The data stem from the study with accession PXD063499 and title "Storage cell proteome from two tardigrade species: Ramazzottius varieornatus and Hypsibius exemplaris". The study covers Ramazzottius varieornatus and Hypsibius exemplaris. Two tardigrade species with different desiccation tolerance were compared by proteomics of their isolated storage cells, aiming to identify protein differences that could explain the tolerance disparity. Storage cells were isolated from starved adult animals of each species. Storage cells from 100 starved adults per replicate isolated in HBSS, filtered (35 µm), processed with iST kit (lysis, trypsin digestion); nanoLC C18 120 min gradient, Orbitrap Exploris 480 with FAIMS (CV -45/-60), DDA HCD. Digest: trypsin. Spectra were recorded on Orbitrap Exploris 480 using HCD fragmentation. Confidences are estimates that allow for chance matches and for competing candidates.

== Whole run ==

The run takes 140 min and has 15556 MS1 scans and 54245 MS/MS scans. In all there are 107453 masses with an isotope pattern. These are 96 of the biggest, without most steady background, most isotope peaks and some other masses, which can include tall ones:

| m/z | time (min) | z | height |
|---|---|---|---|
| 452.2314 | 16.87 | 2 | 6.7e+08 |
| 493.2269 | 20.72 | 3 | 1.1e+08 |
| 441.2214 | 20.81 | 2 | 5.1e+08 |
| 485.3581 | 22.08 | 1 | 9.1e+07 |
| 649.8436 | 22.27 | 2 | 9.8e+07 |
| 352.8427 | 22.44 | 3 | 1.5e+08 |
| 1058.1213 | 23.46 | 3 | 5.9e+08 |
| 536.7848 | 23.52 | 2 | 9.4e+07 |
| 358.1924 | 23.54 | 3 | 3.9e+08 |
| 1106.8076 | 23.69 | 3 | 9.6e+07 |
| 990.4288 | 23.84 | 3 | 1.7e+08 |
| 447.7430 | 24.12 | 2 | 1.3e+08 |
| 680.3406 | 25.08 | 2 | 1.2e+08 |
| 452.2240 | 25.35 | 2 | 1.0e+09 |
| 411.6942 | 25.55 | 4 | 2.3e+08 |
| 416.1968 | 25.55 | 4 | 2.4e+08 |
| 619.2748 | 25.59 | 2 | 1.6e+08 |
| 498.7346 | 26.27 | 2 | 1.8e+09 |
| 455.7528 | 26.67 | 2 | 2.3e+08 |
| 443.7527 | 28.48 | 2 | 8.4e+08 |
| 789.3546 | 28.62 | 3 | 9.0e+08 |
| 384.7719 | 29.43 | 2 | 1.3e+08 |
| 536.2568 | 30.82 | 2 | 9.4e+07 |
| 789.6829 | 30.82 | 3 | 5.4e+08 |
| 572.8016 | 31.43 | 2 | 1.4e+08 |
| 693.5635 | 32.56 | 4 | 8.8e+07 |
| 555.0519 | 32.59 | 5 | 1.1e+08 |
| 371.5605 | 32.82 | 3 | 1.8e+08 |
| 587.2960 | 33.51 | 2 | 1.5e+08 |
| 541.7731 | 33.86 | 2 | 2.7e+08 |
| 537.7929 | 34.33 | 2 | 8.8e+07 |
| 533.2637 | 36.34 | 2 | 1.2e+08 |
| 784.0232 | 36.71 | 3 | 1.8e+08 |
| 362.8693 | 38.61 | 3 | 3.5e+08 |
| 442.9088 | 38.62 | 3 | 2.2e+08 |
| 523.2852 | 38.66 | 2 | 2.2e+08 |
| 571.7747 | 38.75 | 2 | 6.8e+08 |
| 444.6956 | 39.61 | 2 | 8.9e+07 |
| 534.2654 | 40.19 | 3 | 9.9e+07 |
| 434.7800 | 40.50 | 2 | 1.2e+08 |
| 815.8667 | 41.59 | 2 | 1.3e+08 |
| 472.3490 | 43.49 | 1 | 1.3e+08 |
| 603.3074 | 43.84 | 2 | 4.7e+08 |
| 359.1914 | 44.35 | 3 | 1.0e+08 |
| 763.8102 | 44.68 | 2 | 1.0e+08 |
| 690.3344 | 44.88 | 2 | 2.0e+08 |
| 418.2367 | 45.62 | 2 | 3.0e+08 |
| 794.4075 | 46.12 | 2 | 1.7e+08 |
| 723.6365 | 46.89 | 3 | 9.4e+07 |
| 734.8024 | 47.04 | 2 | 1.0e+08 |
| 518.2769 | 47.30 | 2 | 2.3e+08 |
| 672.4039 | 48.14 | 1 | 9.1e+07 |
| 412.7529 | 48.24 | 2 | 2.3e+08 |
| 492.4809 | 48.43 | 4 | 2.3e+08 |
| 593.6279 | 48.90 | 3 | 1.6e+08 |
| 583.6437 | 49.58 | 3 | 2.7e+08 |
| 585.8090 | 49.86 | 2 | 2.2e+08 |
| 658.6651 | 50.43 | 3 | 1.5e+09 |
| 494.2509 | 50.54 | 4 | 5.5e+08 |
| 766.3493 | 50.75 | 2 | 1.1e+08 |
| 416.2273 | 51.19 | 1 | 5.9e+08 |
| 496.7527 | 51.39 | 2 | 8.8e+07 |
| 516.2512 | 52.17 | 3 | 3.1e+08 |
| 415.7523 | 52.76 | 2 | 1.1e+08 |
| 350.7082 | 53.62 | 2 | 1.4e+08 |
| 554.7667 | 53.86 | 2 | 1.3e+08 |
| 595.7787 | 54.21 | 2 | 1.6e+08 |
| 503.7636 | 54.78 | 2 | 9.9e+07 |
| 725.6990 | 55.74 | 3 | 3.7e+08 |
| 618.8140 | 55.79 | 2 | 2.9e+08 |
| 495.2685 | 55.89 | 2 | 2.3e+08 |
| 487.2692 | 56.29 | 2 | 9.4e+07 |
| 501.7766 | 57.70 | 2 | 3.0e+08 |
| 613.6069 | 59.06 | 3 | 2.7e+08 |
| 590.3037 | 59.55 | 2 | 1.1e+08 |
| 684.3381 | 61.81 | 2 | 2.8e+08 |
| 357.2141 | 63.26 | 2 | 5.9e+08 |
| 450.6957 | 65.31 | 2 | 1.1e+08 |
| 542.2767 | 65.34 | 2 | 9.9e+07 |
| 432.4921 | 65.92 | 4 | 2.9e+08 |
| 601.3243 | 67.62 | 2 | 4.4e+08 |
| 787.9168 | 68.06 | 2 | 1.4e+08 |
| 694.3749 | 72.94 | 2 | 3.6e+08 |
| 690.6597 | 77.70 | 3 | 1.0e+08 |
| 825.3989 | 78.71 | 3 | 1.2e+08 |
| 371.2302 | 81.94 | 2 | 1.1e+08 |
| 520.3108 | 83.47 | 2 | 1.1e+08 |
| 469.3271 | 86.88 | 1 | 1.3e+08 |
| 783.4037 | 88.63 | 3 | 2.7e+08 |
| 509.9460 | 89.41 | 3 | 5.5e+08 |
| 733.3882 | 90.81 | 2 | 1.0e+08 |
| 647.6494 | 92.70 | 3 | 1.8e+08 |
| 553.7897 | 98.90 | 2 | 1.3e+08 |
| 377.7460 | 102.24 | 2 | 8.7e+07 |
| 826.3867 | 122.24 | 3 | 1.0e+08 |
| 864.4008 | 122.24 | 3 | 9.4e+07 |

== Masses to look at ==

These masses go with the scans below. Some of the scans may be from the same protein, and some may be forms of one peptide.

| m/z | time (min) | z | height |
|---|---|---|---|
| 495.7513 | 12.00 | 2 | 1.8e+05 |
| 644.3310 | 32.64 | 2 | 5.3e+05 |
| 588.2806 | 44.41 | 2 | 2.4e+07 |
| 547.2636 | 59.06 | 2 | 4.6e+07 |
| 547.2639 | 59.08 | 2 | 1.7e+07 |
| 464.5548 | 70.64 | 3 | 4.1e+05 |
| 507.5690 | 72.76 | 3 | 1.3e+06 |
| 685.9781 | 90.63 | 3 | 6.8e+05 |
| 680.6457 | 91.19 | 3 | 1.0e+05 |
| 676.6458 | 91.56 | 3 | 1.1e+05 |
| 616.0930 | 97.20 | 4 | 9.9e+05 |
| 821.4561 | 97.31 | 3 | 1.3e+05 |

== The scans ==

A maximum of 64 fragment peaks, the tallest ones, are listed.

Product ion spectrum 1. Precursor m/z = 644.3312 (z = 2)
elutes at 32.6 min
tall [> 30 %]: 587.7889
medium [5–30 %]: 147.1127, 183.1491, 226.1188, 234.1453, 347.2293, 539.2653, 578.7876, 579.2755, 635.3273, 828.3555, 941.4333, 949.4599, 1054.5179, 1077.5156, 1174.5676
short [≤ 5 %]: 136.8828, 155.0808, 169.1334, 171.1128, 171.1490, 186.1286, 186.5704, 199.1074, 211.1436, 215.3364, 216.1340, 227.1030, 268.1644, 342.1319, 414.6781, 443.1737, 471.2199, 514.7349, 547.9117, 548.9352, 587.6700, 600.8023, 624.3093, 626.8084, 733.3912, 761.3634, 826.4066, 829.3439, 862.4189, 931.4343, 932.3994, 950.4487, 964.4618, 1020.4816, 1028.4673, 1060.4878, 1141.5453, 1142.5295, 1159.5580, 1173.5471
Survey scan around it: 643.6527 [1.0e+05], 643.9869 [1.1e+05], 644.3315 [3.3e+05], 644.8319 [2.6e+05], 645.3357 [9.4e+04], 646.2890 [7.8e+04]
Matched peaks:
- 147.1127: y1
- 234.1453: y2
- 347.2293: y3
- 733.3912: y6
- 862.4189: y7
- 949.4599: y8
- 1077.5156: y10
- 539.2653: y10^2
- 1174.5676: y11
- 587.7889: y11^2
- 211.1436: b2
- 268.1644: b3
- 826.4066: b8
- 941.4333: b9
- 471.2199: b9^2
- 1054.5179: b10
- 1141.5453: b11
- 216.1340: y2-H2O
- 1060.4878: y10-NH3
- 578.7876: y11-H2O^2
- 579.2755: y11-NH3^2
- 183.1491: a2
- 635.3273: prec-H2O^2
- 155.0808: int(PG)
- 226.1188: int(PGA)
Hits:
1. LPGASERDDISK (prob. 99%)
Source protein: Vitellogenin domain-containing protein (RvY_01091-1, A0A1D1UL60)

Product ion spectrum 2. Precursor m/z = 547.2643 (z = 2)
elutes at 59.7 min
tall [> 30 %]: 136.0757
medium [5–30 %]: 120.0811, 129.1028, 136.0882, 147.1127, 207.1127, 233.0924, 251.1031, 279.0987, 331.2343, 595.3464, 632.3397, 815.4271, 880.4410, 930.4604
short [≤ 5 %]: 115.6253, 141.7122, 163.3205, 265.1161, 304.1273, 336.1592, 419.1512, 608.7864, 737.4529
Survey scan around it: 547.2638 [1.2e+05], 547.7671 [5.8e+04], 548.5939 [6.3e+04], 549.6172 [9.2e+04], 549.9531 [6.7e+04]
Matched peaks:
- 147.1127: y1
- 331.2343: y3
- 595.3464: y5
- 815.4271: y7
- 930.4604: y8
- 279.0987: b2
- 129.1028: y1-H2O
- 251.1031: a2
- 265.1161: int(YT)
- 136.0757: imm(Y)
Hits:
1. YDGYTYAIK (prob. 99%)
Source protein: Vitellogenin domain-containing protein (RvY_01091-1, A0A1D1UL60)

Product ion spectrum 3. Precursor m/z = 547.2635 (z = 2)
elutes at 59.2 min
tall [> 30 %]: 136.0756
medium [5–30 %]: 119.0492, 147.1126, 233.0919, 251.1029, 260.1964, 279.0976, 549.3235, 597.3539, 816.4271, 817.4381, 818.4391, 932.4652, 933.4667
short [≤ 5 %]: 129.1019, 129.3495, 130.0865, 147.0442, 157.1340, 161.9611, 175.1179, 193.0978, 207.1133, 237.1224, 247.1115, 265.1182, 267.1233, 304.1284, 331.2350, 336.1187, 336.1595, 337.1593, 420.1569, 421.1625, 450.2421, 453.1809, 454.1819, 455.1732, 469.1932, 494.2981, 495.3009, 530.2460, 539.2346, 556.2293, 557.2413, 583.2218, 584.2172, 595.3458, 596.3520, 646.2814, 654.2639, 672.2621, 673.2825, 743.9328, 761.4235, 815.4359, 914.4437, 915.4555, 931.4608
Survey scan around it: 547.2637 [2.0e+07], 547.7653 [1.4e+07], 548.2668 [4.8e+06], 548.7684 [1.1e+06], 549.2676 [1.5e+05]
Same precursor as scan 2. Recurring here: that scan's b2, y1, y3, y5 and y7.
Matched peaks:
- 147.1126: y1
- 260.1964: y2
- 331.2350: y3
- 494.2981: y4
- 595.3458: y5
- 815.4359: y7
- 279.0976: b2
- 336.1187: b3
- 129.1019: y1-H2O
- 130.0865: y1-NH3
- 251.1029: a2
- 237.1224: int(YT-CO)
- 265.1182: int(YT)
- 136.0756: imm(Y)
Hits:
1. YDGYTYAIK (prob. 99%)
Source protein: Vitellogenin domain-containing protein (RvY_01091-1, A0A1D1UL60)

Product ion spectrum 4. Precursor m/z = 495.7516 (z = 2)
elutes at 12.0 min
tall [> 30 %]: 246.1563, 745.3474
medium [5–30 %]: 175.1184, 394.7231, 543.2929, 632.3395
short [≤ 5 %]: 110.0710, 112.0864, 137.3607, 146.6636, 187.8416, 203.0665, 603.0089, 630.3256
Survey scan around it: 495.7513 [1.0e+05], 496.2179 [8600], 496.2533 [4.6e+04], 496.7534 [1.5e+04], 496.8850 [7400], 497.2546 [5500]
Matched peaks:
- 175.1184: y1
- 246.1563: y2
- 632.3395: y6
- 394.7231: y7^2
- 203.0665: b2
- 630.3256: b6
- 745.3474: b7
- 112.0864: imm(R-NH3)
Hits:
1. SDRTAVDAR (prob. 90%)
Source protein: Vitellogenin domain-containing protein (RvY_01091-1, A0A1D1UL60)

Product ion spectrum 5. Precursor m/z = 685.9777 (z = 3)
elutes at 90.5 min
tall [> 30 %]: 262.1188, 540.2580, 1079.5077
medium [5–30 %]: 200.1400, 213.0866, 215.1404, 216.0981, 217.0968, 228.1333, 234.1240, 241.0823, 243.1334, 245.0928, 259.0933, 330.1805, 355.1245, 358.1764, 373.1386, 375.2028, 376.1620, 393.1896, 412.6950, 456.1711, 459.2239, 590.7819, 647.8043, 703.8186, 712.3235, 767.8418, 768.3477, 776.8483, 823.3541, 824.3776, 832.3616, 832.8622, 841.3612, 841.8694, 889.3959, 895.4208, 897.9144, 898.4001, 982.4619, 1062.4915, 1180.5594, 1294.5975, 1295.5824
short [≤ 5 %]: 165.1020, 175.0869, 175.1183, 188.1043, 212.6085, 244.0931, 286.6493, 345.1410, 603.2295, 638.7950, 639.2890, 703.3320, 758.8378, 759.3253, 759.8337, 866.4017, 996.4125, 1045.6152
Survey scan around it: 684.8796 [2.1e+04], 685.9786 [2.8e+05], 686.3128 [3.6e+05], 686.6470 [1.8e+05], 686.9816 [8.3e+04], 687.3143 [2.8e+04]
Matched peaks:
- 175.1183: y1
- 393.1896: y2
- 540.2580: y3
- 824.3776: y5
- 412.6950: y5^2
- 895.4208: y6
- 982.4619: y7
- 1079.5077: y8
- 1180.5594: y9
- 590.7819: y9^2
- 1294.5975: y10
- 647.8043: y10^2
- 712.3235: y11^2
- 776.8483: y12^2
- 841.3612: y13^2
- 897.9144: y14^2
- 262.1188: b2
- 375.2028: b3
- 758.8378: b13^2
- 832.3616: b14^2
- 376.1620: y2-NH3
- 1062.4915: y8-NH3
- 638.7950: y10-H2O^2
- 639.2890: y10-NH3^2
- 703.8186: y11-NH3^2
- 767.8418: y12-H2O^2
- 832.8622: y13-NH3^2
- 889.3959: y14-NH3^2
- 245.0928: b2-NH3
- 358.1764: b3-NH3
- 234.1240: a2
- 188.1043: int(NT-CO)
- 200.1400: int(NL-CO)
- 215.1404: int(LE-CO)
- 216.0981: int(NT)
- 228.1333: int(NL)
- 241.0823: int(EE-H2O)
- 243.1334: int(LE)
- 244.0931: int(EN)
- 259.0933: int(EE)
- 345.1410: int(ENT)
- 355.1245: int(EEN-H2O)
- 373.1386: int(EEN)
- 841.8694: y13^2+i
Hits:
1. FNLEEENTPSAHFFW[+31.9898]R (prob. 90%)
Source protein: Vitellogenin domain-containing protein (RvY_01091-1, A0A1D1UL60)

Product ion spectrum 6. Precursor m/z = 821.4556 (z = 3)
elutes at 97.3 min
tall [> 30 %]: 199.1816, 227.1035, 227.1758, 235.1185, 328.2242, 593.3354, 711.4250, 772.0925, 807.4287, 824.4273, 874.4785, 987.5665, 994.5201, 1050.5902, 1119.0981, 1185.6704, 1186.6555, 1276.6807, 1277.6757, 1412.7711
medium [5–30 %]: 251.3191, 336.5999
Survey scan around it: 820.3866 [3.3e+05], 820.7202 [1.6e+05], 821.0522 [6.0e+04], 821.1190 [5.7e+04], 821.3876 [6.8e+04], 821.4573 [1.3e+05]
Matched peaks:
- 711.4250: y6
- 874.4785: y7
- 987.5665: y8
- 1185.6704: y10
- 593.3354: y10^2
- 227.1758: b2
- 328.2242: b3
- 1050.5902: b9
- 1276.6807: b11
- 199.1816: a2
- 227.1035: int(PE)
- 235.1185: int(PH)
- 1277.6757: b11+i
Hits:
1. LLTFPHLEVPEPTIYHVSQIK with an M+1 precursor (prob. 90%)
Source protein: Vitellogenin domain-containing protein (RvY_01091-1, A0A1D1UL60)

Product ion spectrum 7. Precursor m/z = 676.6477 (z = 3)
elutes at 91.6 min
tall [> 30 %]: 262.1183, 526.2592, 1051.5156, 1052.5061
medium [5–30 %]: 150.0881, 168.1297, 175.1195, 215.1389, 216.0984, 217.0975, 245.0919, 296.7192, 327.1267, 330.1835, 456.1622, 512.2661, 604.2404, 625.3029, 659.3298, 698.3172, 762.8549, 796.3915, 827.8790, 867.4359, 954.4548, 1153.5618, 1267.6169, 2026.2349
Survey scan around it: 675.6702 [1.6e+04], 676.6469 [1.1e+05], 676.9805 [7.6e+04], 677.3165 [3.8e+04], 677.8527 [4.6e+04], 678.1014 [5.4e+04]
Relative to scan 5, this peptide measures about 27.99 Da lighter. The peaks in common include that scan's b2 and y1. Shifted by that mass: scan 5's y3 to 512.2661, y5 to 796.3915, y6 to 867.4359, y7 to 954.4548, y8 to 1051.5156.
Matched peaks:
- 175.1195: y1
- 512.2661: y3
- 659.3298: y4
- 796.3915: y5
- 867.4359: y6
- 954.4548: y7
- 1051.5156: y8
- 526.2592: y8^2
- 698.3172: y11^2
- 762.8549: y12^2
- 262.1183: b2
- 625.3029: y10-NH3^2
- 245.0919: b2-NH3
- 216.0984: int(NT)
Hits:
1. FNLEEENTPSAHFFW[+3.9949]R (prob. 90%)
Source protein: Vitellogenin domain-containing protein (RvY_01091-1, A0A1D1UL60)

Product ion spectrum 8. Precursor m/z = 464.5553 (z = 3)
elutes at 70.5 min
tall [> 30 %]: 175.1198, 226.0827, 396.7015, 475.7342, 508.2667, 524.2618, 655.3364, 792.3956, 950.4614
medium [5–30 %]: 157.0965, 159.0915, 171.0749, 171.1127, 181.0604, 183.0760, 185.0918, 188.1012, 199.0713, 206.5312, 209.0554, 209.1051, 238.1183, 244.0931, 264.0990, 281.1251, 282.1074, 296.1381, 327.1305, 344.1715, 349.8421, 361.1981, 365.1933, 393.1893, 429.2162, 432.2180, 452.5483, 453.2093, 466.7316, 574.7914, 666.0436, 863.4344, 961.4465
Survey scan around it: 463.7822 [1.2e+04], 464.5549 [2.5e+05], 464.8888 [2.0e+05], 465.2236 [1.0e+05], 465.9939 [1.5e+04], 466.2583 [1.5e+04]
Matched peaks:
- 175.1198: y1
- 361.1981: y2
- 508.2667: y3
- 655.3364: y4
- 792.3956: y5
- 396.7015: y5^2
- 863.4344: y6
- 432.2180: y6^2
- 950.4614: y7
- 475.7342: y7^2
- 524.2618: y8^2
- 349.8421: y8^3
- 574.7914: y9^2
- 244.0931: b2
- 344.1715: y2-NH3
- 466.7316: y7-H2O^2
- 226.0827: b2-H2O
- 327.1305: b3-H2O
- 157.0965: int(PS-CO)
- 185.0918: int(PS)
- 209.1051: int(AH)
- 296.1381: int(SAH)
- 393.1893: int(PSAH)
- 159.0915: imm(W)
Hits:
1. ENTPSAHFFWR (prob. 99%)
Source protein: Vitellogenin domain-containing protein (RvY_01091-1, A0A1D1UL60)

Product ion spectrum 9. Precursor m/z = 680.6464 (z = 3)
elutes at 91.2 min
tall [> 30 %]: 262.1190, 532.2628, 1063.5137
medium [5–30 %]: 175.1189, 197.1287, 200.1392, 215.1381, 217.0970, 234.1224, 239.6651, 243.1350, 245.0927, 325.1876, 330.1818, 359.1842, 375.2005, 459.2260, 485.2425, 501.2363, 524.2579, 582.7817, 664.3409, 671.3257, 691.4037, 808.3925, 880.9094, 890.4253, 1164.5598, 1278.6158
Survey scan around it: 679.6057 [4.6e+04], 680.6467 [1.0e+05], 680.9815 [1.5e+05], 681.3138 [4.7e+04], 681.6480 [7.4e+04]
Relative to scan 7, the neutral mass is about 12.00 Da heavier. Recurring here: scan 7's b2 and y1. Shifted by that mass, divided by the ion's charge: scan 7's y3 to 524.2579, y4 to 671.3257, y5 to 808.3925, y8 to 1063.5137, y8^2 to 532.2628.
Matched peaks:
- 175.1189: y1
- 524.2579: y3
- 671.3257: y4
- 808.3925: y5
- 1063.5137: y8
- 532.2628: y8^2
- 1164.5598: y9
- 582.7817: y9^2
- 1278.6158: y10
- 262.1190: b2
- 375.2005: b3
- 359.1842: y2-H2O
- 880.9094: y14-H2O^2
- 245.0927: b2-NH3
- 234.1224: a2
- 215.1381: int(LE-CO)
- 243.1350: int(LE)
Hits:
1. FNLEEENTPSAHFFW[+15.9949]R (prob. 75%)
Source protein: Vitellogenin domain-containing protein (RvY_01091-1, A0A1D1UL60), if the peptide is right

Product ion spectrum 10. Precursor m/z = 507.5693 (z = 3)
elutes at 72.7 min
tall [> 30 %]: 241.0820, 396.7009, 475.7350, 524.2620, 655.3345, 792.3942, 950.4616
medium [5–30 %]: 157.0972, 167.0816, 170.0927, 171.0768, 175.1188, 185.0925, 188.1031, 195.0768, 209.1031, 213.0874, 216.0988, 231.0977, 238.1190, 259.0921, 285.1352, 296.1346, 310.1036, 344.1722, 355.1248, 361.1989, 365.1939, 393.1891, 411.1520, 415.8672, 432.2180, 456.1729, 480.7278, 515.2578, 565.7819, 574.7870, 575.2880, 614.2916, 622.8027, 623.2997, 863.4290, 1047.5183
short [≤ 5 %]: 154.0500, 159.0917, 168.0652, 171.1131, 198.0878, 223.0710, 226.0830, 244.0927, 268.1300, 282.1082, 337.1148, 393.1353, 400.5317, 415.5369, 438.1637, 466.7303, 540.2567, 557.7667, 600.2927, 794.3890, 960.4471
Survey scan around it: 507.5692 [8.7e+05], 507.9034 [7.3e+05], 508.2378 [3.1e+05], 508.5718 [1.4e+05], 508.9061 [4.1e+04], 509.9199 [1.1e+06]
Against scan 8, this peptide measures about 129.04 Da heavier. Shared peaks include scan 8's y5, y5^2, y6, y6^2, y7, y7^2, y8^2 and y9^2.
Matched peaks:
- 175.1188: y1
- 361.1989: y2
- 655.3345: y4
- 792.3942: y5
- 396.7009: y5^2
- 863.4290: y6
- 432.2180: y6^2
- 950.4616: y7
- 475.7350: y7^2
- 1047.5183: y8
- 524.2620: y8^2
- 574.7870: y9^2
- 259.0921: b2
- 344.1722: y2-NH3
- 466.7303: y7-H2O^2
- 515.2578: y8-H2O^2
- 565.7819: y9-H2O^2
- 622.8027: y10-H2O^2
- 623.2997: y10-NH3^2
- 241.0820: b2-H2O
- 355.1248: b3-H2O
- 456.1729: b4-H2O
- 231.0977: a2
- 157.0972: int(PS-CO)
- 167.0816: int(PS-H2O)
- 185.0925: int(PS)
- 188.1031: int(NT-CO)
- 198.0878: int(NT-H2O)
- 209.1031: int(AH)
- 216.0988: int(NT)
- 226.0830: int(EN-H2O)
- 244.0927: int(EN)
- 285.1352: int(HF)
- 296.1346: int(SAH)
- 393.1891: int(PSAH)
- 540.2567: int(PSAHF)
- 159.0917: imm(W)
- 575.2880: y9^2+i
Hits:
1. EENTPSAHFFWR (prob. 99%)
Source protein: Vitellogenin domain-containing protein (RvY_01091-1, A0A1D1UL60)

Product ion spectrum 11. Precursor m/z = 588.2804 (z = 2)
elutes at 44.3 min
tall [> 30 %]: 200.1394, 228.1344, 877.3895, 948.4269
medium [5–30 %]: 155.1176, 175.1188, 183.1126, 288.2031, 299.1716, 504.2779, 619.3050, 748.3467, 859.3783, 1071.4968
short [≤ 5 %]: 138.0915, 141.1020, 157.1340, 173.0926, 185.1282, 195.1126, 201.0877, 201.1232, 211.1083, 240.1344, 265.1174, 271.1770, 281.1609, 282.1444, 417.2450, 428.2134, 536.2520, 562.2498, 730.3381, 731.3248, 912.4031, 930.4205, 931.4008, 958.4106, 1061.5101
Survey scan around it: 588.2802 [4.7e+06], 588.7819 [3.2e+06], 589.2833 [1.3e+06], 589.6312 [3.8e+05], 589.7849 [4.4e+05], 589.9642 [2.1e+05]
Matched peaks:
- 175.1188: y1
- 288.2031: y2
- 417.2450: y3
- 504.2779: y4
- 619.3050: y5
- 748.3467: y6
- 877.3895: y7
- 948.4269: y8
- 1061.5101: y9
- 228.1344: b2
- 299.1716: b3
- 428.2134: b4
- 730.3381: y6-H2O
- 731.3248: y6-NH3
- 859.3783: y7-H2O
- 930.4205: y8-H2O
- 931.4008: y8-NH3
- 211.1083: b2-NH3
- 281.1609: b3-H2O
- 282.1444: b3-NH3
- 200.1394: a2
- 271.1770: a3
- 157.1340: int(LA-CO)
- 173.0926: int(AE-CO)
- 185.1282: int(LA)
- 201.0877: int(AE)
Hits:
1. NLAEEDSEIR (prob. 99%)
Source protein: Vitellogenin domain-containing protein (RvY_01091-1, A0A1D1UL60)

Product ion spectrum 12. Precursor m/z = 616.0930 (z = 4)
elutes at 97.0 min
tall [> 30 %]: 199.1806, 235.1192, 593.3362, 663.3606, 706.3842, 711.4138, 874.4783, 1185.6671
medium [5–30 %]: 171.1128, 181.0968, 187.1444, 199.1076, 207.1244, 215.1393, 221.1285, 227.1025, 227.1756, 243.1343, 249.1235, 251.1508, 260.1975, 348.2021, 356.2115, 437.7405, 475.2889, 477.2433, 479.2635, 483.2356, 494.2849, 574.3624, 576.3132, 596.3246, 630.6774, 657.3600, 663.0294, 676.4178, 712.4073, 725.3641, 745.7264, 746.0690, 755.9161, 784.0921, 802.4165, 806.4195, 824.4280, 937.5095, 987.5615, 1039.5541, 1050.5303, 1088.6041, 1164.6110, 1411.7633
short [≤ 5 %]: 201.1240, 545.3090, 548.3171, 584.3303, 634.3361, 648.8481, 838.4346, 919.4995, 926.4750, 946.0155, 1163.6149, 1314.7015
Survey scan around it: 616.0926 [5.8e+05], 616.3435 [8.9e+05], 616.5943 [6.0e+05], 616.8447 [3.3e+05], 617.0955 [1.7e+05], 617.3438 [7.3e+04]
Matched peaks:
- 260.1975: y2
- 574.3624: y5
- 711.4138: y6
- 356.2115: y6^2
- 874.4783: y7
- 437.7405: y7^2
- 987.5615: y8
- 494.2849: y8^2
- 1088.6041: y9
- 1185.6671: y10
- 593.3362: y10^2
- 1314.7015: y11
- 1411.7633: y12
- 706.3842: y12^2
- 755.9161: y13^2
- 630.6774: y16^3
- 745.7264: y19^3
- 227.1756: b2
- 475.2889: b4
- 663.0294: b17^3
- 584.3303: y10-H2O^2
- 648.8481: y11-H2O^2
- 199.1806: a2
- 171.1128: int(PT-CO)
- 181.0968: int(PT-H2O)
- 187.1444: int(LT-CO)
- 199.1076: int(PT)
- 207.1244: int(PH-CO)
- 215.1393: int(LT)
- 221.1285: int(TF-CO)
- 227.1025: int(PE)
- 235.1192: int(PH)
- 243.1343: int(LE)
- 249.1235: int(TF)
- 251.1508: int(HL)
- 348.2021: int(PHL)
- 477.2433: int(PHLE)
- 479.2635: int(HLEV)
- 483.2356: int(TFPH)
- 576.3132: int(PHLEV)
- 663.3606: b17^3+i
Hits:
1. LLTFPHLEVPEPTIYHVSQIK (prob. 99%)
Source protein: Vitellogenin domain-containing protein (RvY_01091-1, A0A1D1UL60)

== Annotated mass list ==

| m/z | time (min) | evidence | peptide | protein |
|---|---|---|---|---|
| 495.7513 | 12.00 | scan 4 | SDRTAVDAR | Vitellogenin domain-containing protein (A0A1D1UL60) |
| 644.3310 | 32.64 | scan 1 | LPGASERDDISK | Vitellogenin domain-containing protein (A0A1D1UL60) |
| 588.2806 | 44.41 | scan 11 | NLAEEDSEIR | Vitellogenin domain-containing protein (A0A1D1UL60) |
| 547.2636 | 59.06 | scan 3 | YDGYTYAIK | Vitellogenin domain-containing protein (A0A1D1UL60) |
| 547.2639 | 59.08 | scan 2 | YDGYTYAIK | Vitellogenin domain-containing protein (A0A1D1UL60) |
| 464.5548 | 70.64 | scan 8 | ENTPSAHFFWR | Vitellogenin domain-containing protein (A0A1D1UL60) |
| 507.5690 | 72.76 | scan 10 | EENTPSAHFFWR | Vitellogenin domain-containing protein (A0A1D1UL60) |
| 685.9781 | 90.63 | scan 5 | FNLEEENTPSAHFFW[+31.9898]R | Vitellogenin domain-containing protein (A0A1D1UL60) |
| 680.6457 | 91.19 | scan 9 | FNLEEENTPSAHFFW[+15.9949]R (uncertain) | Vitellogenin domain-containing protein (A0A1D1UL60), if the peptide is right |
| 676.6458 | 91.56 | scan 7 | FNLEEENTPSAHFFW[+3.9949]R | Vitellogenin domain-containing protein (A0A1D1UL60) |
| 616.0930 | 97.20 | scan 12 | LLTFPHLEVPEPTIYHVSQIK | Vitellogenin domain-containing protein (A0A1D1UL60) |
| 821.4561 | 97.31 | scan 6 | LLTFPHLEVPEPTIYHVSQIK with an M+1 precursor | Vitellogenin domain-containing protein (A0A1D1UL60) |

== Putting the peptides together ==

- Scans 1, 2, 3, 4, 5, 6, 7, 8, 10, 11 and 12: 8 peptides of Vitellogenin domain-containing protein (RvY_01091-1, A0A1D1UL60). These scans cover residues 1457-1482, 1509-1517, 1573-1584, 1595-1603 and 1608-1628 of its 3233 residues. Scan 9 may belong here too.